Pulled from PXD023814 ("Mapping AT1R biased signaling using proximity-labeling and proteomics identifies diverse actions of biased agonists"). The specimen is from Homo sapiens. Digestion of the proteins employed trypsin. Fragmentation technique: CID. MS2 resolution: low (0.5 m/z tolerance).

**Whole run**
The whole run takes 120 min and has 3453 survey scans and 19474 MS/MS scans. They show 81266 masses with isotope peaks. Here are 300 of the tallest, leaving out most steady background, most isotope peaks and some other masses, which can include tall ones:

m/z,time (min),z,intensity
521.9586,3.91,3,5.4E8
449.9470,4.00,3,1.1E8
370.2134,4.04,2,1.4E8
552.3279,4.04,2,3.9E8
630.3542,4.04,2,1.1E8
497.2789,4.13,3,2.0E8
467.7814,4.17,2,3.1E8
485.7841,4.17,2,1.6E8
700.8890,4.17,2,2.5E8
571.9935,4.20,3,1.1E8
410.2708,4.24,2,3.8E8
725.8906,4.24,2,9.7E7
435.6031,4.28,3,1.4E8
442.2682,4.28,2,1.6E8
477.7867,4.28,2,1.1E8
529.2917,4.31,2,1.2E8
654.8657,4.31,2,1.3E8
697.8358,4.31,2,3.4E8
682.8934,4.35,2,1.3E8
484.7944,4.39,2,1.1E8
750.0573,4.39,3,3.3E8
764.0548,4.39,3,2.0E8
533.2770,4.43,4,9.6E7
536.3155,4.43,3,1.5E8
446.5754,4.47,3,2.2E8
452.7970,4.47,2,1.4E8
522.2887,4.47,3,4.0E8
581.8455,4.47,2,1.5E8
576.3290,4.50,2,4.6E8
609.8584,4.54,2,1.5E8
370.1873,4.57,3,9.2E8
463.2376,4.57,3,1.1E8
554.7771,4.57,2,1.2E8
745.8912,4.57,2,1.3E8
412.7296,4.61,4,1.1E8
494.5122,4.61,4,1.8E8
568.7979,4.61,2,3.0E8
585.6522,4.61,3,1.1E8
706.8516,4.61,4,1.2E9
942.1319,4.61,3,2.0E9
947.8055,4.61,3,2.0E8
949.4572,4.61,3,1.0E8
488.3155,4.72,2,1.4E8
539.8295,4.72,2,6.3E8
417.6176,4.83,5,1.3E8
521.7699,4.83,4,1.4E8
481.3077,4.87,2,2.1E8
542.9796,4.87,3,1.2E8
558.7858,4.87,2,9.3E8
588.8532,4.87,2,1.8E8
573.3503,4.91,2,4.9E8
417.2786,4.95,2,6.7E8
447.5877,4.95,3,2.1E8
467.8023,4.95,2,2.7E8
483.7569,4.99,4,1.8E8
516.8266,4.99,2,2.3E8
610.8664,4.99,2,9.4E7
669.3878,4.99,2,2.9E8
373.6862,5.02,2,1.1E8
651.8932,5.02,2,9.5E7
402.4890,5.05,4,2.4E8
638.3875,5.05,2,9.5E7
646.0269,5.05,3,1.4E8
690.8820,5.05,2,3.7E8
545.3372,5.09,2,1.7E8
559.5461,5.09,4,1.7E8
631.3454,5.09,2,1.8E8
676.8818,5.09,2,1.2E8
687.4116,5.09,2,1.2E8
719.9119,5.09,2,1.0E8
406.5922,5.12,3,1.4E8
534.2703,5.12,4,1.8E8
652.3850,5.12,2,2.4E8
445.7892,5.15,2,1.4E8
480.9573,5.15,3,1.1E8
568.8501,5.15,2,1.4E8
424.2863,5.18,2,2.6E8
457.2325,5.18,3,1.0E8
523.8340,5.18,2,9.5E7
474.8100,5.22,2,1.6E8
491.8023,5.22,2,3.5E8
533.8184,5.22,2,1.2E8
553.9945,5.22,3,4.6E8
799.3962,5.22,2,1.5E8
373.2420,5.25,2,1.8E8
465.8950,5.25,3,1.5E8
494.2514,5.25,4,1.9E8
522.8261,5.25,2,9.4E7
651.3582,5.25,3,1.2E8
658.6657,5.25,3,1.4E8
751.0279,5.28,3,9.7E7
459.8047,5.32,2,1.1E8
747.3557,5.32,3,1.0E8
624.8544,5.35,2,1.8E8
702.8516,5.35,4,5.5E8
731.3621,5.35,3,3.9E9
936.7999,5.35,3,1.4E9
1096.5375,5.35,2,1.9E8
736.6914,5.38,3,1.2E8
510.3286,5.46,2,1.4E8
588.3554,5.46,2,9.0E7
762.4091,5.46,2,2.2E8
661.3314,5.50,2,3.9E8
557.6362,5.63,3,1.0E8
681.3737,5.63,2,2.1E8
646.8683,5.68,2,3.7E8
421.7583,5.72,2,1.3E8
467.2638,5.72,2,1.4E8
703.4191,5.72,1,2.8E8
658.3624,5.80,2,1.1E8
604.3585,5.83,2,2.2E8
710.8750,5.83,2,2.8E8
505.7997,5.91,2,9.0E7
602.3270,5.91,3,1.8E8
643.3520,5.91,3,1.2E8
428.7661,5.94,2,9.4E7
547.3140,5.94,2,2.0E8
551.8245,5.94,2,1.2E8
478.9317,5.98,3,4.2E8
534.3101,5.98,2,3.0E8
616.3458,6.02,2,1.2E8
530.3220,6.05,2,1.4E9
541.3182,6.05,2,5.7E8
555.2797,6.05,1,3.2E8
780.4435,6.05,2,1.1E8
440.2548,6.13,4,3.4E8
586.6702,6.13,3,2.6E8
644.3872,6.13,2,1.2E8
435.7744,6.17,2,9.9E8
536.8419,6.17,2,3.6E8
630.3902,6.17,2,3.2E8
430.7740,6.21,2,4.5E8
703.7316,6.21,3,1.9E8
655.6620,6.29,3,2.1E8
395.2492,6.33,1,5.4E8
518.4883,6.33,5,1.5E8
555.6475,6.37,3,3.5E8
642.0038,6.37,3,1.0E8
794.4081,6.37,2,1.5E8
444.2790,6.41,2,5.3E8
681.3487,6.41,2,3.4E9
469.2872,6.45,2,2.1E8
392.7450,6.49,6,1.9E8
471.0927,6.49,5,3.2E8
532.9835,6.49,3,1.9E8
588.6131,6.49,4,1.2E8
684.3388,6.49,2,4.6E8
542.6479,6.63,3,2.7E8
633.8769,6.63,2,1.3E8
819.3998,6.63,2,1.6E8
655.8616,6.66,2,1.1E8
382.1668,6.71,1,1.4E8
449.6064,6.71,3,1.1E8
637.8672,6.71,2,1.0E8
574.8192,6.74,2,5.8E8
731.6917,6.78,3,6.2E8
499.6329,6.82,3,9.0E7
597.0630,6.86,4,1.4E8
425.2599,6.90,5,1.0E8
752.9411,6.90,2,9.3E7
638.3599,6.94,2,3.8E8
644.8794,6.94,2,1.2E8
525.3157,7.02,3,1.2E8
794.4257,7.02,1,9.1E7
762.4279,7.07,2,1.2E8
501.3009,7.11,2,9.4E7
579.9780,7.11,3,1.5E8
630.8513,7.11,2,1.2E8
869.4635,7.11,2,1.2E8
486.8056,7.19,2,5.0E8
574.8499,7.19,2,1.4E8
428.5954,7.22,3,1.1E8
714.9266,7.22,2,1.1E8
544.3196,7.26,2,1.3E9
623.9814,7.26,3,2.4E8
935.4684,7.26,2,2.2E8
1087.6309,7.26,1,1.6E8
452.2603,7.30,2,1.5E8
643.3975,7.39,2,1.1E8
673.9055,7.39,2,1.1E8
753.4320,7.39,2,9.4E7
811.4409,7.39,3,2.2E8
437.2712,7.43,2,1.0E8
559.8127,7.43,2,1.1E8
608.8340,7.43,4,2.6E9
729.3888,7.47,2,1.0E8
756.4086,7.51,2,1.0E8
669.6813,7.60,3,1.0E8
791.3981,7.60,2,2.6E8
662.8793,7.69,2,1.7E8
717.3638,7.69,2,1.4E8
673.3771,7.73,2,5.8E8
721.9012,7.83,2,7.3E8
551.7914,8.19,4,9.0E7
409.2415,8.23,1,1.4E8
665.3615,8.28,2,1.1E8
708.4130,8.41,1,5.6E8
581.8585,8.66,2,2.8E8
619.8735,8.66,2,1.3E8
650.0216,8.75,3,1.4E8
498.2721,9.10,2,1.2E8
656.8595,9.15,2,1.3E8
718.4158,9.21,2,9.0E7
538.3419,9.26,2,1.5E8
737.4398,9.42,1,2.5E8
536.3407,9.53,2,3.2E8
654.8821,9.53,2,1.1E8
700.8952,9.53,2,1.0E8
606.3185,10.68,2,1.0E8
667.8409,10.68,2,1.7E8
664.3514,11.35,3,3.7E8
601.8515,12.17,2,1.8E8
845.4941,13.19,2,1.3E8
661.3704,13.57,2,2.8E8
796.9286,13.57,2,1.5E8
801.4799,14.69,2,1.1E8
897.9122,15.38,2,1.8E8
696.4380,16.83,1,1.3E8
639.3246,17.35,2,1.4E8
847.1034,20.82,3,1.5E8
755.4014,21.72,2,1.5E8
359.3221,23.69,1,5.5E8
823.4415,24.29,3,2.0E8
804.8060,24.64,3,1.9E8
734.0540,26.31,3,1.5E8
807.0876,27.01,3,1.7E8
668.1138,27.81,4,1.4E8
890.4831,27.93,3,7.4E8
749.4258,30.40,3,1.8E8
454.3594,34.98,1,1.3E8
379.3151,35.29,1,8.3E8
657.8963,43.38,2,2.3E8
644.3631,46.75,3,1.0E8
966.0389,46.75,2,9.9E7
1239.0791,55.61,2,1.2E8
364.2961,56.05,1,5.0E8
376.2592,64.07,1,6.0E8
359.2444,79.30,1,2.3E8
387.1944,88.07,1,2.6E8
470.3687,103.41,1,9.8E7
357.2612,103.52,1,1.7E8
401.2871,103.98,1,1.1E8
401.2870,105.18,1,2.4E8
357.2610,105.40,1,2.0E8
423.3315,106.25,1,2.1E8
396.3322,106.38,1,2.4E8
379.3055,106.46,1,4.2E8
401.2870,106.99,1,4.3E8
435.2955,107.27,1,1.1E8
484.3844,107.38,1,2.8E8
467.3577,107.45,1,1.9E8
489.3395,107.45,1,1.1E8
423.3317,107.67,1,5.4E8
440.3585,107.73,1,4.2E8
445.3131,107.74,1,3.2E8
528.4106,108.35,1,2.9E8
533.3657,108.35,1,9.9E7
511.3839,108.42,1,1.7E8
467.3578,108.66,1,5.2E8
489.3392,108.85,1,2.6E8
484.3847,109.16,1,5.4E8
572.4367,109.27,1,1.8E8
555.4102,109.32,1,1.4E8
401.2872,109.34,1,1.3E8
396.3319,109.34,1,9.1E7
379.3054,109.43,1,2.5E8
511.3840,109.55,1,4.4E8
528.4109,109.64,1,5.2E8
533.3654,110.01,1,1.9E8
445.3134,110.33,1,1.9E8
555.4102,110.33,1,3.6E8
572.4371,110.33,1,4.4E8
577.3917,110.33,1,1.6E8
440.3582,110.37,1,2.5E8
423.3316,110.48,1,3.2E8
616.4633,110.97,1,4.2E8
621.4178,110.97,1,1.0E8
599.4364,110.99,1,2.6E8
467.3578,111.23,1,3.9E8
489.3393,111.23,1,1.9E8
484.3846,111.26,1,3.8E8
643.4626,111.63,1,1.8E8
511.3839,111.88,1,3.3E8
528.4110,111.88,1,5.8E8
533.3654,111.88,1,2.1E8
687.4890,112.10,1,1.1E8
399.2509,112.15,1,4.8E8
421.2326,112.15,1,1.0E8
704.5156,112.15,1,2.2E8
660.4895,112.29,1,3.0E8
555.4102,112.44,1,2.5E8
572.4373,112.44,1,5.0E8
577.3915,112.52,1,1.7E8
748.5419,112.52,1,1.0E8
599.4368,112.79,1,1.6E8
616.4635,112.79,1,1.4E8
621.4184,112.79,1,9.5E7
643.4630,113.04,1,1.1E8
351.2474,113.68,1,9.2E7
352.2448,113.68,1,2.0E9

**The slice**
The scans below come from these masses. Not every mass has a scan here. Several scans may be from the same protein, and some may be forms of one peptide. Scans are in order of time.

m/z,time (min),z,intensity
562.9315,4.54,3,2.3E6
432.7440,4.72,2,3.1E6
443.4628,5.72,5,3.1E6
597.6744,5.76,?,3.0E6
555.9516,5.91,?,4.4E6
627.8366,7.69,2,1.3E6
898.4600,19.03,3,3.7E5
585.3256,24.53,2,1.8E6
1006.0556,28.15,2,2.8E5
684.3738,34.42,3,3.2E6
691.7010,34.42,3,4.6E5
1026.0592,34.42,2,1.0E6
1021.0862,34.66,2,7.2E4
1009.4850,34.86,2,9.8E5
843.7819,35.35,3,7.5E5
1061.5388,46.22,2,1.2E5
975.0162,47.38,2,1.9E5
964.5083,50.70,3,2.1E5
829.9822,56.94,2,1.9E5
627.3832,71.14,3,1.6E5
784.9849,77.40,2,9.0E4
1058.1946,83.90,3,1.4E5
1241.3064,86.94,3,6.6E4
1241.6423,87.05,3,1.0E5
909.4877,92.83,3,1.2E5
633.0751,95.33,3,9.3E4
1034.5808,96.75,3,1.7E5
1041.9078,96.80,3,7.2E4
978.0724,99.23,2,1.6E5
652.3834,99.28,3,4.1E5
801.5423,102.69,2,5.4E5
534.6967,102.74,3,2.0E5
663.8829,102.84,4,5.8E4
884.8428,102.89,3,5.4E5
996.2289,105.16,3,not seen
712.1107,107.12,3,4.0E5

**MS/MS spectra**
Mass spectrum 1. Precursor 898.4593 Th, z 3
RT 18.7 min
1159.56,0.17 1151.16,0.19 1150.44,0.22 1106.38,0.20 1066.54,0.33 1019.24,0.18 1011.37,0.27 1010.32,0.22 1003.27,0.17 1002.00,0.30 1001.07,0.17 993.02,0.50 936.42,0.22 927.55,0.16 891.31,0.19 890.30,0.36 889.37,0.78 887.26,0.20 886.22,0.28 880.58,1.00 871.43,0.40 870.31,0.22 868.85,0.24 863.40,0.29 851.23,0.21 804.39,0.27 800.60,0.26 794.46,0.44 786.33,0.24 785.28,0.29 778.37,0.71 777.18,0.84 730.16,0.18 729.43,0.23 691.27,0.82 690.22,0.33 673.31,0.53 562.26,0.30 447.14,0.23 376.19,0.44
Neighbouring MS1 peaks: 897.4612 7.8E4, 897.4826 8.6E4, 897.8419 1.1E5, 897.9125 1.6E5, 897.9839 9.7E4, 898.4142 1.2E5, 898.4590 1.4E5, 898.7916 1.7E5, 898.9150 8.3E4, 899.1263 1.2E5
Interpretation: (tmt)-LSSC(cam)HEC(cam)LELENSTIESVK(tmt)
ID confidence: very likely, 90%
Marked peaks: 376.19 [y1], 562.26 [y3], 691.27 [y4], 730.16 [b10++ or y11-H2O++], 785.28 [b11-H2O++], 794.46 [b11++], 804.39 [y5], 851.23 [b12++], 936.42 [b14-H2O++], 993.02 [b15-H2O++], 1002.00 [b15++], 1066.54 [b16++], 1150.44 [b18-H2O++], 1159.56 [b18++]

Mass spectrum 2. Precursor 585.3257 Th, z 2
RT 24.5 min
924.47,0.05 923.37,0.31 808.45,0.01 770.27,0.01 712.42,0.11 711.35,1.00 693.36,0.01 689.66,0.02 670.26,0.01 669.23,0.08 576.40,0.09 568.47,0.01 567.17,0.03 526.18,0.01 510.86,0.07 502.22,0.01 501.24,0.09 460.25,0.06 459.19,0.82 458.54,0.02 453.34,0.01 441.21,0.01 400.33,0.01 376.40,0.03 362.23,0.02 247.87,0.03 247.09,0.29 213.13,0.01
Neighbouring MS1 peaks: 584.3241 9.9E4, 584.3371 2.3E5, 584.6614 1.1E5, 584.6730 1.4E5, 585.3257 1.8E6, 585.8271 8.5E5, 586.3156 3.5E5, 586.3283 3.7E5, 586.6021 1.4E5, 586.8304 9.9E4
Interpretation: (tmt)-VATPLPDPM
ID confidence: near certain, 99%
Marked peaks: 247.09 [y2], 459.19 [y4], 460.25 [y4 M+1], 501.24 [b3], 502.22 [b3 M+1], 576.40 [p-H2O++], 669.23 [y6], 670.26 [y6 M+1], 711.35 [b5], 712.42 [b5 M+1], 808.45 [b6], 923.37 [b7], 924.47 [b7 M+1]

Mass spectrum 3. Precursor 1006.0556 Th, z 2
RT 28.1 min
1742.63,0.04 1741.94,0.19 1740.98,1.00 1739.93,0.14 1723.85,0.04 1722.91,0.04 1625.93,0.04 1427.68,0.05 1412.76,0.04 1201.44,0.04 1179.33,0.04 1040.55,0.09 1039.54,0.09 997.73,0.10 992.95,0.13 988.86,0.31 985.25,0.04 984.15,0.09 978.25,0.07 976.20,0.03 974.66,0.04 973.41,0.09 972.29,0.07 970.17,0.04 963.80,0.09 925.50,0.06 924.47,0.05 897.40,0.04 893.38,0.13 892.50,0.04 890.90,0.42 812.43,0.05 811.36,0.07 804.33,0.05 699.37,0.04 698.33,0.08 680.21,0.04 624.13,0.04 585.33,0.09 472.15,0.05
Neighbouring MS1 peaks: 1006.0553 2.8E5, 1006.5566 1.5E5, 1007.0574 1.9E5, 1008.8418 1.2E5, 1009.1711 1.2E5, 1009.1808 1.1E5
Interpretation: (tmt)-NQILIIDEATANVDPR
ID confidence: very likely, 90%
Marked peaks: 472.15 [b2], 585.33 [b3], 680.21 [b4-H2O], 698.33 [b4], 699.37 [b4 M+1], 811.36 [b5], 924.47 [b6], 972.29 [y9], 997.73 [p-NH3++], 1039.54 [b7], 1722.91 [b14-NH3], 1723.85 [b14-NH3 M+1], 1739.93 [b14]

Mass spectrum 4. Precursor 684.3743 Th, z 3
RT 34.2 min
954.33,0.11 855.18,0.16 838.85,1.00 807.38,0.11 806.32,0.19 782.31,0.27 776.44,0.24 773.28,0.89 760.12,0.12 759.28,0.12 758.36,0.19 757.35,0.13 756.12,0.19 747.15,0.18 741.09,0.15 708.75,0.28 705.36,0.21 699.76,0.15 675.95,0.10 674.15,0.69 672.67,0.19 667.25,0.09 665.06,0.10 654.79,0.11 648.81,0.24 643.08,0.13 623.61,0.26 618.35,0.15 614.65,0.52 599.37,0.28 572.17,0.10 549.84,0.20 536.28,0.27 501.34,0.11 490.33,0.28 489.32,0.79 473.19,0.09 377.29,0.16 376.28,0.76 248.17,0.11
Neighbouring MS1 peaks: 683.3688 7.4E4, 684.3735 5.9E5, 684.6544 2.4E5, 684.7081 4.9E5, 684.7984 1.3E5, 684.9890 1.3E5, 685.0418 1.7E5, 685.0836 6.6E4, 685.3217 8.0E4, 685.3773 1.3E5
Interpretation: (tmt)-DNWISVDSVTSEIK(tmt)
ID confidence: very likely, 90%
Marked peaks: 376.28 [y1], 377.29 [y1 M+1], 489.32 [y2], 490.33 [y2 M+1], 618.35 [y3], 623.61 [b9++], 674.15 [b10++], 705.36 [y4], 758.36 [b4], 759.28 [b4 M+1], 773.28 [b12-H2O++ or b12-NH3++], 782.31 [b12++], 806.32 [y5], 807.38 [y5 M+1], 838.85 [b13++]

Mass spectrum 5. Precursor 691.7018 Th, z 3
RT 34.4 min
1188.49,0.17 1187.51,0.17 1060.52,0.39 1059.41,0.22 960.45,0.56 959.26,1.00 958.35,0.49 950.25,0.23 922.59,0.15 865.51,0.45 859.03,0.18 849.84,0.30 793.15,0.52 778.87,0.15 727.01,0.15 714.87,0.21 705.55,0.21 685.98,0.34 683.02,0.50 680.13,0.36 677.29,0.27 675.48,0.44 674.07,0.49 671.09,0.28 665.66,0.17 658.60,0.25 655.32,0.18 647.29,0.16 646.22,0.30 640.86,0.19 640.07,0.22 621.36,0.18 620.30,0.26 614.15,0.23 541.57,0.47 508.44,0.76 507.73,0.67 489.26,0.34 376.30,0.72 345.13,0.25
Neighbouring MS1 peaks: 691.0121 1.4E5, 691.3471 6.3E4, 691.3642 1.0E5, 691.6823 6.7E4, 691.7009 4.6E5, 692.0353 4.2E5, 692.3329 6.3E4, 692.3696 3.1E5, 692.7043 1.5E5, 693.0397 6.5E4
Compared with scan 4, this peptide measures about 21.98 Da heavier. The peaks in common include that scan's b10++, y1 and y2. Shifted by that mass, divided by the ion's charge: scan 4's b12++ to 793.15, b13++ to 849.84.
Interpretation: (tmt)-DNWISVDSVTSEIK(tmt) + a sodium ion in place of a proton (+21.982 Da) (site open)
ID confidence: very likely, 90%
Marked peaks: 345.13 [b1], 376.30 [y1], 489.26 [y2], 507.73 [y7++], 658.60 [y10++], 674.07 [b10++], 685.98 [p-H2O+++], 714.87 [y11++], 793.15 [b12++], 849.84 [b13++], 1059.41 [b7]

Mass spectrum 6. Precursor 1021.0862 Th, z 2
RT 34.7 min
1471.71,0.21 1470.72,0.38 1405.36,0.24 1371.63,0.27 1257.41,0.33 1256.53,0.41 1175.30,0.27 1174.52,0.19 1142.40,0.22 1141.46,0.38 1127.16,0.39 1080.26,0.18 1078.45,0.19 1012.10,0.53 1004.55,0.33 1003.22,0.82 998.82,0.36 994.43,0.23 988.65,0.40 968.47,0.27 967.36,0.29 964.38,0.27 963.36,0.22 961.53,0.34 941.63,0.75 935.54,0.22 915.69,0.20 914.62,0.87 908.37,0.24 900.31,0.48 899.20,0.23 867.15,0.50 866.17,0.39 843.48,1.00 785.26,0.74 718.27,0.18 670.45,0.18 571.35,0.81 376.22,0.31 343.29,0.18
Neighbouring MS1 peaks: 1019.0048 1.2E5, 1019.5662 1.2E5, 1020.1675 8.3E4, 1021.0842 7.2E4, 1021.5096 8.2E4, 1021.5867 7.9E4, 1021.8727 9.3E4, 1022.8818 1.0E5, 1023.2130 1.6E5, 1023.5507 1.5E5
Interpretation: (tmt)-ILDVN(deam)DNIPVVENK(tmt)
ID confidence: near certain, 98%
Marked peaks: 343.29 [b1], 376.22 [y1], 571.35 [b3 or y8++], 670.45 [b4], 718.27 [y4], 785.26 [b5], 900.31 [b6], 914.62 [y6], 915.69 [y6 M+1], 1012.10 [p-H2O++], 1141.46 [y8], 1142.40 [y8 M+1], 1256.53 [y9], 1257.41 [y9 M+1], 1371.63 [y10], 1470.72 [y11], 1471.71 [y11 M+1]

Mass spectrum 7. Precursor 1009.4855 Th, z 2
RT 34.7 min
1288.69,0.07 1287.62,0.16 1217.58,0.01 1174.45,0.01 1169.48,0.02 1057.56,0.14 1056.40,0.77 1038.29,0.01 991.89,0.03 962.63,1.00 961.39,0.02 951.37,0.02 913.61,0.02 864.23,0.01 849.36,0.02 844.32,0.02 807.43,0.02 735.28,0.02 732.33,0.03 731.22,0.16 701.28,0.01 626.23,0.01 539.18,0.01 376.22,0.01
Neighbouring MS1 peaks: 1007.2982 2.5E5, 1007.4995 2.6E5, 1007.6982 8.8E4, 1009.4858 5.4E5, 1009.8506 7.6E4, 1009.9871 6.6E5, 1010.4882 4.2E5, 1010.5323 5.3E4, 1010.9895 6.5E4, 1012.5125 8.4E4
Interpretation: (tmt)-FASAENIPDLPYDYSS
ID confidence: very likely, 90%
Marked peaks: 731.22 [y6], 732.33 [y6 M+1], 844.32 [y7], 849.36 [b6], 962.63 [b7], 1056.40 [y9], 1057.56 [y9 M+1], 1287.62 [b10], 1288.69 [b10 M+1]

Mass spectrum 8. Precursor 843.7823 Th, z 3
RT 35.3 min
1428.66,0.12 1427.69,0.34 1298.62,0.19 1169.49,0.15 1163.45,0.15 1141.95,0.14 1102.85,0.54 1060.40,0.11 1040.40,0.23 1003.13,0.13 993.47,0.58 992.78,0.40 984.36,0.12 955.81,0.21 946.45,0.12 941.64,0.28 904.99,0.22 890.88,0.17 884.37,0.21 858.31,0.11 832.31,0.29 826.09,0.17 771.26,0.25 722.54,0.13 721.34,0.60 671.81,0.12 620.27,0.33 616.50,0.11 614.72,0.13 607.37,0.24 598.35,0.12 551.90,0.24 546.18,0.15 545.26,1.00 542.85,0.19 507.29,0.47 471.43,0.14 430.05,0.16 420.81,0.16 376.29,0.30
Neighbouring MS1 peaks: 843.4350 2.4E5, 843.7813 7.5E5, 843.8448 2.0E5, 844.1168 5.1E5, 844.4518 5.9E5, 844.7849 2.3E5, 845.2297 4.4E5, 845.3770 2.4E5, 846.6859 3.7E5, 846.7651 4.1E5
Interpretation: (tmt)-LSDPELGVEEEPFHTIMK(tmt)
ID confidence: near certain, 99%
Marked peaks: 376.29 [y1], 430.05 [b2 or y5++], 471.43 [b7++], 507.29 [y2], 545.26 [b3], 546.18 [b3 M+1], 551.90 [y7++], 616.50 [y8++], 620.27 [y3], 671.81 [y9-H2O++], 721.34 [y4], 771.26 [b5], 858.31 [y5], 884.37 [b6], 904.99 [b14++], 941.64 [b7], 946.45 [b15-H2O++], 955.81 [b15++], 993.47 [y15++], 1003.13 [b16-H2O++], 1040.40 [b8], 1102.85 [y7], 1169.49 [b9], 1298.62 [b10], 1427.69 [b11], 1428.66 [b11 M+1]

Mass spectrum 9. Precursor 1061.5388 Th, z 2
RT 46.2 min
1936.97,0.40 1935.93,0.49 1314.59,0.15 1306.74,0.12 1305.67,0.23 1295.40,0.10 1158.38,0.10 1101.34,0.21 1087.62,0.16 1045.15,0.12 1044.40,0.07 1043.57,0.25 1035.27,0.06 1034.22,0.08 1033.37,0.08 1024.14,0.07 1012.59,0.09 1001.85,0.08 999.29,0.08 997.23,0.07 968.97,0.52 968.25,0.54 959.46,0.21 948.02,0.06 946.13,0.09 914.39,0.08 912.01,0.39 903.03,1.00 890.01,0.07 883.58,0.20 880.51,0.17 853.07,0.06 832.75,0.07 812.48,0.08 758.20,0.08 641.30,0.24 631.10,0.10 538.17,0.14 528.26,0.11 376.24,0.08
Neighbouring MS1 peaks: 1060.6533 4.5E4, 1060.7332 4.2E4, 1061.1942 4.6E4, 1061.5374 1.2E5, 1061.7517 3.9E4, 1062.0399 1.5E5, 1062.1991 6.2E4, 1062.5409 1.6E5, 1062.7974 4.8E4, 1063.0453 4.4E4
Interpretation: (tmt)-GQIIGNFQAFDEDTGLPA
ID confidence: very likely, 90%
Marked peaks: 528.26 [b3], 641.30 [b4], 812.48 [b6], 959.46 [b7], 1087.62 [b8], 1305.67 [b10], 1306.74 [b10 M+1], 1935.93 [b16], 1936.97 [b16 M+1]

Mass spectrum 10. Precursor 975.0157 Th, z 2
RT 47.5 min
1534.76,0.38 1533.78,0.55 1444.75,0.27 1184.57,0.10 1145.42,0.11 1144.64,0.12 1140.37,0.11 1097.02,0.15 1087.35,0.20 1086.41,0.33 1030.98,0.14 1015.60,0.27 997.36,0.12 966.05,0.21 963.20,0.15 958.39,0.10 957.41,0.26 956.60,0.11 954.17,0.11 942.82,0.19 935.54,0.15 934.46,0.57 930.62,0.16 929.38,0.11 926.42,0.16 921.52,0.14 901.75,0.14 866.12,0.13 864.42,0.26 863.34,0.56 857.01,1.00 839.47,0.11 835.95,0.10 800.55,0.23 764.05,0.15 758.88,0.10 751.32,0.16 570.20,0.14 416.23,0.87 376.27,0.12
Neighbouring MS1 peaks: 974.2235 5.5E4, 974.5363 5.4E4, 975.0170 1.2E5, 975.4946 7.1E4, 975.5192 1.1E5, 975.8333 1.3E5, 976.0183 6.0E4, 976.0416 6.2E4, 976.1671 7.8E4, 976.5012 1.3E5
Interpretation: (tmt)-WPGPPVAPDQLETLEA
ID confidence: very likely, 90%
Marked peaks: 416.23 [b1], 570.20 [b3], 863.34 [b6], 864.42 [b6 M+1], 934.46 [b7], 935.54 [b7 M+1], 966.05 [p-H2O++], 997.36 [y9-H2O], 1015.60 [y9], 1086.41 [y10], 1087.35 [y10 M+1], 1533.78 [y15], 1534.76 [y15 M+1]

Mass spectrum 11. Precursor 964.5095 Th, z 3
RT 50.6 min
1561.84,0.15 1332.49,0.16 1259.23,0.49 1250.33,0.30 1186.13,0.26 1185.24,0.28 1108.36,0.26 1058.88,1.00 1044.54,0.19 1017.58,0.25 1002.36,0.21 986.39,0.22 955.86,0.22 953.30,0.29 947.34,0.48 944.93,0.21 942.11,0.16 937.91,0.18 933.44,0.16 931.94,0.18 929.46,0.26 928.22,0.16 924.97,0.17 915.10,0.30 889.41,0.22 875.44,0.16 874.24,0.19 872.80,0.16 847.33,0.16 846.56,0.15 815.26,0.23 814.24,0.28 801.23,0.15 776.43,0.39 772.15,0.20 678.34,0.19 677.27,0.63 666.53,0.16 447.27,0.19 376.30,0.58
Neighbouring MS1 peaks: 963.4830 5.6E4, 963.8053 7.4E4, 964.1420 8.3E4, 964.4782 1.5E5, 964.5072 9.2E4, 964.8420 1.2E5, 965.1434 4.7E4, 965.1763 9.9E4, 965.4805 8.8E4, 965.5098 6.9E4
Interpretation: (tmt)-LALSSVDASEQTEWQQLVDDAK(tmt)
ID confidence: very likely, 90%
Marked peaks: 376.30 [y1], 447.27 [y2], 677.27 [y4], 678.34 [y4 M+1], 776.43 [y5], 874.24 [b14++], 889.41 [y6], 937.91 [b15++], 953.30 [y14++], 986.39 [b8], 1002.36 [b16++], 1017.58 [y7], 1058.88 [b17++], 1108.36 [b18++], 1561.84 [y11]

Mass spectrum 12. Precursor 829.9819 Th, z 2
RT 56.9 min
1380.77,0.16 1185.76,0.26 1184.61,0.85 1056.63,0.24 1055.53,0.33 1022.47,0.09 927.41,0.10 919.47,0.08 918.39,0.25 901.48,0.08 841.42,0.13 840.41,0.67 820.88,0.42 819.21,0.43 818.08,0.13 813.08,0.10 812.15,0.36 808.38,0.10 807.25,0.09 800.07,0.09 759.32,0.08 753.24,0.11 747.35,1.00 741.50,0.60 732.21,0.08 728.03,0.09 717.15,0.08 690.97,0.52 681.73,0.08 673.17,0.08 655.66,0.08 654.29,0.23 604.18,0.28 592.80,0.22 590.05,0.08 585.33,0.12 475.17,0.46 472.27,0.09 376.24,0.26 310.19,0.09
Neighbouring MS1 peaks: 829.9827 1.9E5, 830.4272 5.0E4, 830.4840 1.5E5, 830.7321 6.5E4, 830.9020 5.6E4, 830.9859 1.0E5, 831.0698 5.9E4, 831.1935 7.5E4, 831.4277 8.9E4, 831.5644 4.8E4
Interpretation: (tmt)-EIIGVVSQEPVLF
ID confidence: near certain, 99%
Marked peaks: 472.27 [b2], 475.17 [y4], 585.33 [b3], 604.18 [y5], 732.21 [y6], 741.50 [b5], 819.21 [y7], 820.88 [p-H2O++], 840.41 [b6], 841.42 [b6 M+1], 918.39 [y8], 919.47 [y8 M+1], 927.41 [b7], 1055.53 [b8], 1056.63 [b8 M+1], 1184.61 [b9], 1185.76 [b9 M+1], 1380.77 [b11]

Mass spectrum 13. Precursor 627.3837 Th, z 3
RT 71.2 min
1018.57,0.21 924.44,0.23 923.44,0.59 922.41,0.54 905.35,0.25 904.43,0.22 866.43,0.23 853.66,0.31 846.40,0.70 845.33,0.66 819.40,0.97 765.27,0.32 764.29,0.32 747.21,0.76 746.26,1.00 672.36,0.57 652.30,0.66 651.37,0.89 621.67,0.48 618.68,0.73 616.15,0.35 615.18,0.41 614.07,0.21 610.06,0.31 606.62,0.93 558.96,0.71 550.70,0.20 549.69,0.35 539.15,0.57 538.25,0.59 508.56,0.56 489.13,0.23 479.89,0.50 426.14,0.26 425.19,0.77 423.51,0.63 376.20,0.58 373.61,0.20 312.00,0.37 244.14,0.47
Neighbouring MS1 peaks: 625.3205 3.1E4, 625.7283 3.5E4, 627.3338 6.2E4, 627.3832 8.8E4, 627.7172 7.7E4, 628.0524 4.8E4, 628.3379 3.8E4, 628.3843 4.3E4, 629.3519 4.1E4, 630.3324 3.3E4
Interpretation: (tmt)-TNLGMVLGTLILLHR
ID confidence: near certain, 99%
Marked peaks: 312.00 [y2], 373.61 [b5++ or y6-H2O++], 425.19 [y3], 426.14 [y3 M+1], 479.89 [b7++], 508.56 [b8++], 538.25 [y4], 549.69 [b9-H2O++], 558.96 [b9++], 615.18 [b4 or b10++], 651.37 [y5], 672.36 [b11++], 746.26 [b5], 764.29 [y6], 845.33 [b6], 853.66 [b14++], 904.43 [y8-H2O], 905.35 [y8-NH3], 922.41 [y8], 1018.57 [y9-NH3]

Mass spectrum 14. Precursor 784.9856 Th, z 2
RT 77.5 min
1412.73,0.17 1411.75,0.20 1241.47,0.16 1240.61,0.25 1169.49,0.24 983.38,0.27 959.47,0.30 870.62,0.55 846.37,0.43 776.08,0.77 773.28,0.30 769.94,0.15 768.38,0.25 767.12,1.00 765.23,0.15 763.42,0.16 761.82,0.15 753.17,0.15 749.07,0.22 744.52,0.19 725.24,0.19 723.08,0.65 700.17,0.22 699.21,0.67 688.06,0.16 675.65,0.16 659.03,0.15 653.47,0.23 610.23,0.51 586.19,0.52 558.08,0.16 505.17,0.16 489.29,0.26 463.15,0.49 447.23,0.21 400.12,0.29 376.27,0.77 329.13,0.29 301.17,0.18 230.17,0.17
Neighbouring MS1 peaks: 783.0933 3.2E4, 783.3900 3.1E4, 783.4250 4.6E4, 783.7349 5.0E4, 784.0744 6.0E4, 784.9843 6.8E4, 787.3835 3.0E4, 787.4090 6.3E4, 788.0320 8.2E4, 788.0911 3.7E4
Interpretation: (tmt)-VAWLFLFSK(tmt)
ID confidence: near certain, 99%
Marked peaks: 301.17 [a1], 329.13 [b1], 376.27 [y1], 400.12 [b2], 463.15 [y2], 558.08 [a3], 586.19 [b3], 610.23 [y3], 699.21 [b4], 700.17 [b4 M+1], 776.08 [p-H2O++], 846.37 [b5], 870.62 [y5], 959.47 [b6], 983.38 [y6], 1169.49 [y7], 1240.61 [y8], 1241.47 [y8 M+1]

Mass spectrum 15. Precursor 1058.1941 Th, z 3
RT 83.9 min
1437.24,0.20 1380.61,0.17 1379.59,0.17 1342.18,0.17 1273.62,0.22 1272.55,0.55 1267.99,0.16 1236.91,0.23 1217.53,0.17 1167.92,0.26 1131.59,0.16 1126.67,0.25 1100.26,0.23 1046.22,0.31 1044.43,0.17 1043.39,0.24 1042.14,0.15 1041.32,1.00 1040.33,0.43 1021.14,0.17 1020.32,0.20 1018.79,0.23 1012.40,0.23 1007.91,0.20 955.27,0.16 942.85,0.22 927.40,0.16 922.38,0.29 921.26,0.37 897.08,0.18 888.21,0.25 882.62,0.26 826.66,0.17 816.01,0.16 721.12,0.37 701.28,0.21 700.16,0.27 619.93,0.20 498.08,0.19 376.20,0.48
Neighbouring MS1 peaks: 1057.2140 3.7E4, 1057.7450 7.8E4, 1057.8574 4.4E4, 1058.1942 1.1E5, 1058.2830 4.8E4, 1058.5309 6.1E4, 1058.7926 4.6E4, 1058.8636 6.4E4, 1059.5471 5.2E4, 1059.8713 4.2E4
Interpretation: unidentified

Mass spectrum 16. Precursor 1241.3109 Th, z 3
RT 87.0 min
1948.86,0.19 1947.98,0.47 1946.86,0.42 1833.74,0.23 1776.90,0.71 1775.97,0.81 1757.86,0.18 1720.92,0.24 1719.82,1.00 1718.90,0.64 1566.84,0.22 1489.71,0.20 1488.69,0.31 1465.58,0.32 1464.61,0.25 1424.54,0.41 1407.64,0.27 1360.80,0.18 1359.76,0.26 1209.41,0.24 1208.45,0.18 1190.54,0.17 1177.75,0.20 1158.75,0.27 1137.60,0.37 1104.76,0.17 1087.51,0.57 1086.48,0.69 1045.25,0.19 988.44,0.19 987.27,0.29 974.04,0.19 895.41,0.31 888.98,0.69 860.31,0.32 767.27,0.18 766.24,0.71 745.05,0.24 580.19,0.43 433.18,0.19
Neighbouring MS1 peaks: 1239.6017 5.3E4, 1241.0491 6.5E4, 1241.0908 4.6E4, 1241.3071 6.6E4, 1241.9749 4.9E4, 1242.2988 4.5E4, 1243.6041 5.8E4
Interpretation: (tmt)-EESLAEVVC(cam)LEMVDLPLTGAQAELEGEFGK(tmt)
ID confidence: very likely, 90%
Marked peaks: 433.18 [y2], 580.19 [y3], 745.05 [b11++], 766.24 [y5], 767.27 [y5 M+1], 895.41 [y6], 974.04 [b15++], 987.27 [b7], 988.44 [b7 M+1], 1086.48 [b8], 1087.51 [b8 M+1], 1137.60 [y8], 1190.54 [y9-H2O], 1208.45 [y9], 1407.64 [y11], 1464.61 [y12], 1488.69 [b11], 1489.71 [b11 M+1], 1718.90 [b13], 1757.86 [y15-H2O], 1775.97 [y15], 1776.90 [y15 M+1], 1833.74 [b14], 1946.86 [b15], 1947.98 [b15 M+1]

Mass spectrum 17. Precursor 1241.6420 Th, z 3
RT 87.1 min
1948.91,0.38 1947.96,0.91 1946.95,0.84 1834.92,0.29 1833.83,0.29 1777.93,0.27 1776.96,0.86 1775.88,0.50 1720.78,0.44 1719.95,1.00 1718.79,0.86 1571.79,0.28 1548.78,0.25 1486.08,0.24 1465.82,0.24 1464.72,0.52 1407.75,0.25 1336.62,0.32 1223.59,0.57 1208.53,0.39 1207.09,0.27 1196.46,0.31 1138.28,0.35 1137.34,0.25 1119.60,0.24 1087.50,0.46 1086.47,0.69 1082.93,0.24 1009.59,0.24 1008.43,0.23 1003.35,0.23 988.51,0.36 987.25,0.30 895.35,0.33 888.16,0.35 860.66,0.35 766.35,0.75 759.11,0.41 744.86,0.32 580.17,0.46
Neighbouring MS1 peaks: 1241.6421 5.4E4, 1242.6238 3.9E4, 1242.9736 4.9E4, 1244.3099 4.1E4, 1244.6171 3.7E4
Interpretation: (tmt)-EESLAEVVC(cam)LEMVDLPLTGAQAELEGEFGK(tmt) selected as M+1
ID confidence: near certain, 99%
Marked peaks: 580.17 [y3], 766.35 [y5], 888.16 [y15++ or b6], 895.35 [y6], 987.25 [b7], 1008.43 [y7], 1086.47 [b8], 1087.50 [b8 M+1], 1119.60 [y8-H2O], 1137.34 [y8], 1208.53 [y9], 1336.62 [y10], 1407.75 [y11], 1464.72 [y12], 1465.82 [y12 M+1], 1571.79 [b27++], 1718.79 [b13], 1719.95 [b13 M+1], 1775.88 [y15], 1833.83 [b14], 1834.92 [b14 M+1], 1946.95 [b15], 1947.96 [b15 M+1]

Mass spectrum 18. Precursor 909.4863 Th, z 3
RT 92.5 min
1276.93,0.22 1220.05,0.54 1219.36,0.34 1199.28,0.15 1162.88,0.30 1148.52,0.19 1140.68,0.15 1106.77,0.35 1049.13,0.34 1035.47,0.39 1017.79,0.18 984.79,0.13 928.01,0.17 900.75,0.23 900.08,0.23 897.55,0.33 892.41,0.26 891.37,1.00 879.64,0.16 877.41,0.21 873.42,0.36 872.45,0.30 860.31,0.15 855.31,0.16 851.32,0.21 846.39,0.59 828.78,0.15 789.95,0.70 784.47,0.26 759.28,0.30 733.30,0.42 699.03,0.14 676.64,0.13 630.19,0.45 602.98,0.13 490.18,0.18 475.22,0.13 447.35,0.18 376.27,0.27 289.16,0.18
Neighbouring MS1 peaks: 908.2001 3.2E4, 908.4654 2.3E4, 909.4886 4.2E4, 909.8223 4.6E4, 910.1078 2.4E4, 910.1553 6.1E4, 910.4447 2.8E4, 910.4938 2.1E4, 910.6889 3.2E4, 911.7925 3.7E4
Interpretation: (tmt)-EHDLQEEELLLLYIEDLLNR
ID confidence: near certain, 99%
Marked peaks: 289.16 [y2], 630.19 [y5], 676.64 [b9++], 733.30 [b10++], 759.28 [y6], 789.95 [b11++], 846.39 [b12++], 855.31 [y7-NH3], 872.45 [y7], 873.42 [y14++], 928.01 [b13++], 984.79 [b14++], 1035.47 [y8], 1049.13 [b15++], 1106.77 [b16++], 1148.52 [y9], 1162.88 [b17++], 1220.05 [b18++], 1276.93 [b19++]

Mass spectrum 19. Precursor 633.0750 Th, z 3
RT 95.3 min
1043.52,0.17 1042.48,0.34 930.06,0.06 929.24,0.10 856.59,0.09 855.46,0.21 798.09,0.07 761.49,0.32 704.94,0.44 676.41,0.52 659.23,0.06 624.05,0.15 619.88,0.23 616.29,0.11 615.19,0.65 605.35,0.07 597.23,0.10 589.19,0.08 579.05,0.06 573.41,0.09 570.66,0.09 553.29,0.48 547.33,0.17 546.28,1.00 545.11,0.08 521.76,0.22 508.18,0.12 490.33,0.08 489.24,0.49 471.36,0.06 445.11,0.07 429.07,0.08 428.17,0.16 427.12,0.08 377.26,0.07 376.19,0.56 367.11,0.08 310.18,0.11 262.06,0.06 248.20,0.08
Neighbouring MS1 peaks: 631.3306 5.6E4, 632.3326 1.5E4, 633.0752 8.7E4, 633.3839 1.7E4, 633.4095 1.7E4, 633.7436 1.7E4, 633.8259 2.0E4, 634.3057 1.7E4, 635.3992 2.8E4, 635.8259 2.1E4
Interpretation: (tmt)-VWLGIMLPVLGIK(tmt)
ID confidence: near certain, 99%
Marked peaks: 376.19 [y1], 377.26 [y1 M+1], 428.17 [y6++], 471.36 [y2-H2O], 489.24 [y2], 490.33 [y2 M+1], 521.76 [b7++], 546.28 [y3], 547.33 [y3 M+1], 570.66 [b8++], 619.88 [b9++], 659.23 [y4], 676.41 [b10++], 704.94 [b11++], 761.49 [b12++], 855.46 [y6], 856.59 [y6 M+1], 1042.48 [b7], 1043.52 [b7 M+1]

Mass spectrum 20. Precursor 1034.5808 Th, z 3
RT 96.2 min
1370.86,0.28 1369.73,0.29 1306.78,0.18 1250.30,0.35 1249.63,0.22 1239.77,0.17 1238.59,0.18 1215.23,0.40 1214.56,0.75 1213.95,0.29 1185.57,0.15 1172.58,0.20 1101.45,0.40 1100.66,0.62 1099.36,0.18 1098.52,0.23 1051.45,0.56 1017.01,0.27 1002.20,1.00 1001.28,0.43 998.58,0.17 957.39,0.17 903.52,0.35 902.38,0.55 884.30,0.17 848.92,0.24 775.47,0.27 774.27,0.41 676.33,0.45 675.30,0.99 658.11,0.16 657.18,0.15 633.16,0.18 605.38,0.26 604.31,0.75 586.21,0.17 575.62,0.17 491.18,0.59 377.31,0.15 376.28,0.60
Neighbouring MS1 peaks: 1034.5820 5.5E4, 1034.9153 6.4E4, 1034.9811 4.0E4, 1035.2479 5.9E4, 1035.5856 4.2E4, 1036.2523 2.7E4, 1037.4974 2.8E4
Interpretation: (tmt)-ILLLDEATSALDTESEAVVQVALDK(tmt)
ID confidence: near certain, 99%
Marked peaks: 376.28 [y1], 377.31 [y1 M+1], 491.18 [y2], 586.21 [y9++ or y3-H2O], 604.31 [y3], 605.38 [y3 M+1], 675.30 [y4], 676.33 [y4 M+1], 774.27 [y5], 848.92 [b14-H2O++], 902.38 [y6], 903.52 [y6 M+1], 957.39 [b16-H2O++ or b16-NH3++], 1001.28 [b17++], 1051.45 [b18++], 1098.52 [b8], 1099.36 [b8 M+1], 1100.66 [y8 or b19++], 1185.57 [b9], 1214.56 [b21++], 1238.59 [b10-H2O], 1239.77 [b10-H2O M+1], 1249.63 [b22++], 1369.73 [b11], 1370.86 [b11 M+1]

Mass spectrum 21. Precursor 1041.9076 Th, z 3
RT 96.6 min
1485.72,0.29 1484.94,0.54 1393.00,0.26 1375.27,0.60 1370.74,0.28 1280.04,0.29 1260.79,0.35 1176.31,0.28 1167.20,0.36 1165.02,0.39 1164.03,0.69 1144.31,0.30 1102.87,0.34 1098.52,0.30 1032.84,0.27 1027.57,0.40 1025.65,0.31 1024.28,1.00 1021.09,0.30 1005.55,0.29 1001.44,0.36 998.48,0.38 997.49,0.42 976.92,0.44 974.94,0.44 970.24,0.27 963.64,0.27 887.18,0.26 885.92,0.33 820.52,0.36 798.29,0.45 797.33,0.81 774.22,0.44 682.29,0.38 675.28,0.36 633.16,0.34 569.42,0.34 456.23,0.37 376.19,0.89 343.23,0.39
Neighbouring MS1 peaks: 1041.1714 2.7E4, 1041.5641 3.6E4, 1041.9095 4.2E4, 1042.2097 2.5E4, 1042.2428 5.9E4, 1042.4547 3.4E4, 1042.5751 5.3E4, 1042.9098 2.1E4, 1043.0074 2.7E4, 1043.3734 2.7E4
Against scan 20, the neutral mass is about 21.98 Da heavier. Recurring here: scan 20's b8, y1, y4 and y5. Moved by the same mass, divided by the ion's charge: scan 20's b22++ to 1260.79.
Interpretation: (tmt)-ILLLDEATSALDTESEAVVQVALDK(tmt) and a sodium ion in place of a proton (+21.982 Da), position not fixed by the fragments
ID confidence: very likely, 90%
Marked peaks: 343.23 [b1], 376.19 [y1], 456.23 [b2], 569.42 [b3], 675.28 [y4], 682.29 [b4], 774.22 [y5], 797.33 [b5], 798.29 [b5 M+1], 820.52 [y13++], 970.24 [y16++], 976.92 [b16++], 997.49 [b7], 1001.44 [y7], 1098.52 [b8], 1164.03 [y20++], 1260.79 [b22++], 1370.74 [y11-NH3]

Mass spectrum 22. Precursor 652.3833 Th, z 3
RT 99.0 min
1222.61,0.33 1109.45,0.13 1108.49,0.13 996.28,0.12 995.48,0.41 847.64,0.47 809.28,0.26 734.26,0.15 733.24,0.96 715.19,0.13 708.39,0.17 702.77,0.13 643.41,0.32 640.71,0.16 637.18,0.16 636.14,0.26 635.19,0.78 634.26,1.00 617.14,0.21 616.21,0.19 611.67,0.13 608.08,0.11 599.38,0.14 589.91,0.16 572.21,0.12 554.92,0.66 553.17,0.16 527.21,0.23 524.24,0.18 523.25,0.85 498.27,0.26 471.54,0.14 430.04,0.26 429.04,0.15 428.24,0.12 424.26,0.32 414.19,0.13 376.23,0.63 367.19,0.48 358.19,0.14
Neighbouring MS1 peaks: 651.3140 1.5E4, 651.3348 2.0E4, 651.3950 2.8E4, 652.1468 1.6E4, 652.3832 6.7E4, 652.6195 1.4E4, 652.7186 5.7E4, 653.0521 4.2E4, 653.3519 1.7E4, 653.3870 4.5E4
Interpretation: (tmt)-VFFWWLNPLFK(tmt)
ID confidence: near certain, 99%
Marked peaks: 358.19 [y1-H2O], 367.19 [y4++], 376.23 [y1], 424.26 [y5++], 498.27 [b5++], 523.25 [y2], 524.24 [y2 M+1], 554.92 [b6++], 611.67 [b7++], 733.24 [y4], 734.26 [y4 M+1], 809.28 [b4], 847.64 [y5], 995.48 [b5], 1108.49 [b6], 1222.61 [b7]

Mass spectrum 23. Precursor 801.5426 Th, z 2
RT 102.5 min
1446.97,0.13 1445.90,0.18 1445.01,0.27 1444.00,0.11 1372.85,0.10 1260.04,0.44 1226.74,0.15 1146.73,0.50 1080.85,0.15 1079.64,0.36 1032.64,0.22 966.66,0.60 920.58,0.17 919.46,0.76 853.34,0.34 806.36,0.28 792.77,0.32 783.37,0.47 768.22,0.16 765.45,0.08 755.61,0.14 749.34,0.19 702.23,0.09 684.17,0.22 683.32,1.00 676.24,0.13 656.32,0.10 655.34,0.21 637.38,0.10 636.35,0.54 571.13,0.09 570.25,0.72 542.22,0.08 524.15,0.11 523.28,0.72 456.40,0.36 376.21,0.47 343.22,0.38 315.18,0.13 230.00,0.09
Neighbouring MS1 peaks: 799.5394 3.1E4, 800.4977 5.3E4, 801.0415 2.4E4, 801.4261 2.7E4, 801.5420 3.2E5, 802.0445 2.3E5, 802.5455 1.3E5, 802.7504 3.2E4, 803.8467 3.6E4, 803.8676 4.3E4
Interpretation: (tmt)-LLNILGLIFK(tmt)
ID confidence: near certain, 99%
Marked peaks: 315.18 [a1], 343.22 [b1], 376.21 [y1], 456.40 [b2], 523.28 [y2], 524.15 [y2 M+1], 542.22 [a3], 570.25 [b3], 571.13 [b3 M+1], 636.35 [y3], 637.38 [y3 M+1], 655.34 [a4], 683.32 [b4], 684.17 [b4 M+1], 749.34 [y4], 792.77 [p-H2O++], 806.36 [y5], 853.34 [b6], 919.46 [y6], 920.58 [y6 M+1], 966.66 [b7], 1032.64 [y7], 1079.64 [b8], 1146.73 [y8], 1226.74 [b9], 1260.04 [y9]

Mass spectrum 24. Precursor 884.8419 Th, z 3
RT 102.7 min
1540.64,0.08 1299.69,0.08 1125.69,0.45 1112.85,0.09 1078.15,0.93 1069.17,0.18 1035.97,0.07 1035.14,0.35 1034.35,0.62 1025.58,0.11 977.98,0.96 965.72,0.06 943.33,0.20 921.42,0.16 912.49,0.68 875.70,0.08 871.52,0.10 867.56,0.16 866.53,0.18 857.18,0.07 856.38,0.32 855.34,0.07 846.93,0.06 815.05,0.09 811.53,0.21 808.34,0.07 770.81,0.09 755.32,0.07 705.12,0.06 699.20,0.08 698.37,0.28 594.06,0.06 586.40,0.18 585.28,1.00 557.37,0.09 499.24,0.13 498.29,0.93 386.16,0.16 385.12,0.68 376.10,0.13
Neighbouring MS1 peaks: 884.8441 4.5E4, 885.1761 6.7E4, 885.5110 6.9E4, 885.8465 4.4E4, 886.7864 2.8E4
Interpretation: (tmt)-GGNVWLSPVGC(cam)ALSTLLISIPLR
ID confidence: very likely, 90%
Marked peaks: 385.12 [y3], 386.16 [y3 M+1], 498.29 [y4], 499.24 [y4 M+1], 585.28 [y5], 586.40 [y5 M+1], 698.37 [y6], 699.20 [y6 M+1], 770.81 [b13++], 811.53 [y7], 855.34 [y16++], 856.38 [b6], 857.18 [b6 M+1], 912.49 [b16-H2O++], 921.42 [b16++], 943.33 [b7], 977.98 [b17++], 1025.58 [y9], 1034.35 [b18++], 1069.17 [b19-H2O++], 1078.15 [b19++], 1125.69 [b20-H2O++], 1540.64 [b13]

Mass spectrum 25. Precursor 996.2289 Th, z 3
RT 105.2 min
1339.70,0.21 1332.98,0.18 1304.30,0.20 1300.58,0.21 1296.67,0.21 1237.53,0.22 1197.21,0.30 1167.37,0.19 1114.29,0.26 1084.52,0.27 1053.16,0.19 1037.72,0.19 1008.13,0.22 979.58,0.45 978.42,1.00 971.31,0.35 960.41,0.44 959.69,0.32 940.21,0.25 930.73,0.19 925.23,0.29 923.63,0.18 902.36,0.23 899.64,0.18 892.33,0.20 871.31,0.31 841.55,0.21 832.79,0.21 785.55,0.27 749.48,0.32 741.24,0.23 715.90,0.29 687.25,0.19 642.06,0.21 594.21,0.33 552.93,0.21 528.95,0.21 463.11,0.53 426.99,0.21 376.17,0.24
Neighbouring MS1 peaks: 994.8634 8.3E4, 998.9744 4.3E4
Interpretation: (tmt)-LVPLYAVVSEEPIYIVTEFMSK(tmt) selected as M+1
ID confidence: very likely, 85%
Marked peaks: 376.17 [y1], 463.11 [y2], 594.21 [y3], 741.24 [y4], 902.36 [b14++], 971.31 [y6], 1008.13 [b16++], 1084.52 [b8], 1167.37 [y18++], 1296.67 [b21-H2O++], 1300.58 [b10]

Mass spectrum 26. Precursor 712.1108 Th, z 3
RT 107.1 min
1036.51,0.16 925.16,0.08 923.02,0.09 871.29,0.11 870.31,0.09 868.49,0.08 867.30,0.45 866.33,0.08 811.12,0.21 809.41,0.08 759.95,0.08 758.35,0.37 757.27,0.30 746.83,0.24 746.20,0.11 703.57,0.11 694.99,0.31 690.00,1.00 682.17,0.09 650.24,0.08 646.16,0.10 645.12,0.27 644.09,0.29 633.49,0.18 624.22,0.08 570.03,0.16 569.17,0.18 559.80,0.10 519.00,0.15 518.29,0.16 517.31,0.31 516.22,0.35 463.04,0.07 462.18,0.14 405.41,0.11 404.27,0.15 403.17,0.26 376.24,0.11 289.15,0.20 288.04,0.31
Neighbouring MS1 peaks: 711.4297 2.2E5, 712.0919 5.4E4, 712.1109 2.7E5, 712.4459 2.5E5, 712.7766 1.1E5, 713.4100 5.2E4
Interpretation: (tmt)-QPILQLLTQLLQLDIR
ID confidence: near certain, 99%
Marked peaks: 288.04 [y2], 403.17 [y3], 516.22 [y4], 559.80 [b8-H2O++], 569.17 [b8++], 644.09 [y5], 746.20 [b11++], 757.27 [y6], 809.41 [b5], 866.33 [b13++], 870.31 [y7]

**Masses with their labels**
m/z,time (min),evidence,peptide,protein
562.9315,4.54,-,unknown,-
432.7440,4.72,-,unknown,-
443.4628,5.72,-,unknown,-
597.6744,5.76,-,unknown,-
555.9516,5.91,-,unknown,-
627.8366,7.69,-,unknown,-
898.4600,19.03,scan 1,(tmt)-LSSC(cam)HEC(cam)LELENSTIESVK(tmt),HLCS
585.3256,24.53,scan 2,(tmt)-VATPLPDPM,DSG2
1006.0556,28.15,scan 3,(tmt)-NQILIIDEATANVDPR,ABCC4
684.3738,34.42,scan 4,(tmt)-DNWISVDSVTSEIK(tmt),DSG2
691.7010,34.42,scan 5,"(tmt)-DNWISVDSVTSEIK(tmt) and a sodium ion in place of a proton (+21.982 Da), position not fixed by the fragments",DSG2
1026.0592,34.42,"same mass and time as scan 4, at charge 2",(tmt)-DNWISVDSVTSEIK(tmt),DSG2
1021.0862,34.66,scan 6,(tmt)-ILDVN(deam)DNIPVVENK(tmt),DSG2
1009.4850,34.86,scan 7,(tmt)-FASAENIPDLPYDYSS,HLCS
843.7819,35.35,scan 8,(tmt)-LSDPELGVEEEPFHTIMK(tmt),NCAPD2
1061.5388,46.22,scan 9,(tmt)-GQIIGNFQAFDEDTGLPA,DSG2
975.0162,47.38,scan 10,(tmt)-WPGPPVAPDQLETLEA,PALD1
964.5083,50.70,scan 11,(tmt)-LALSSVDASEQTEWQQLVDDAK(tmt),KNTC1
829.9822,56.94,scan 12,(tmt)-EIIGVVSQEPVLF,ABCB1 (or a close relative)
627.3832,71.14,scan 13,(tmt)-TNLGMVLGTLILLHR,PALD1
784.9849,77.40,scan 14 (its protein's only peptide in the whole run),(tmt)-VAWLFLFSK(tmt),ELOVL1 (rests on one peptide)
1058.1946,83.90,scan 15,unknown,-
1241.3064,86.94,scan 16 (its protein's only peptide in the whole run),(tmt)-EESLAEVVC(cam)LEMVDLPLTGAQAELEGEFGK(tmt),EMC1 (rests on one peptide)
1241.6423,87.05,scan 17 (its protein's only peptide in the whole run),(tmt)-EESLAEVVC(cam)LEMVDLPLTGAQAELEGEFGK(tmt) selected as M+1,EMC1 (rests on one peptide)
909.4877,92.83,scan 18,(tmt)-EHDLQEEELLLLYIEDLLNR,KNTC1
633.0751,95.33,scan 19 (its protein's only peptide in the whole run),(tmt)-VWLGIMLPVLGIK(tmt),TMEM214 (rests on one peptide)
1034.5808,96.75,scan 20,(tmt)-ILLLDEATSALDTESEAVVQVALDK(tmt),ABCB1
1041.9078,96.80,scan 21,(tmt)-ILLLDEATSALDTESEAVVQVALDK(tmt) with a sodium ion in place of a proton (+21.982 Da); the site is not settled,ABCB1
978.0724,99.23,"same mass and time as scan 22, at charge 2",(tmt)-VFFWWLNPLFK(tmt),ABCC4
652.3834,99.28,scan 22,(tmt)-VFFWWLNPLFK(tmt),ABCC4
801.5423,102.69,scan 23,(tmt)-LLNILGLIFK(tmt),NCAPD2
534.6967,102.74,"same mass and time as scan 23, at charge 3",(tmt)-LLNILGLIFK(tmt),NCAPD2
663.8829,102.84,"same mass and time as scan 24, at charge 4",(tmt)-GGNVWLSPVGC(cam)ALSTLLISIPLR,HLCS
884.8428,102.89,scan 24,(tmt)-GGNVWLSPVGC(cam)ALSTLLISIPLR,HLCS
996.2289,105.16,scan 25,(tmt)-LVPLYAVVSEEPIYIVTEFMSK(tmt) selected as M+1,YES1
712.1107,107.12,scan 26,(tmt)-QPILQLLTQLLQLDIR,NCAPD2

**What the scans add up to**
- Scans 1, 7 and 24: 3 peptides of Biotin--protein ligase (HLCS, P50747). These scans cover residues 103-137 and 509-531 of its 726 residues.
- Scans 2, 4, 5, 6 and 9: 4 peptides of Desmoglein-2 (DSG2, Q14126). These scans cover residues 262-275, 407-424, 435-448 and 920-928 of its 1118 residues.
- Scans 3 and 22: 2 peptides of ATP-binding cassette sub-family C member 4 (ABCC4, O15439). These scans cover residues 22-32 and 1195-1210 of its 1325 residues.
- Scans 8, 23 and 26: 3 peptides of Condensin complex subunit 1 (NCAPD2, Q15021). These scans cover residues 167-182, 562-571 and 1174-1191 of its 1401 residues.
- Scans 10 and 13: 2 peptides of Paladin (PALD1, Q9ULE6). These scans cover residues 319-333 and 564-579 of its 856 residues.
- Scans 11 and 18: 2 peptides of Kinetochore-associated protein 1 (KNTC1, P50748). These scans cover residues 438-459 and 747-766 of its 2209 residues.
- Scans 12, 20 and 21: 2 peptides of ATP-dependent translocase ABCB1 (ABCB1, P08183). These scans cover residues 468-480 and 551-575 of its 1280 residues. 1 of the peptides could also come from a close relative.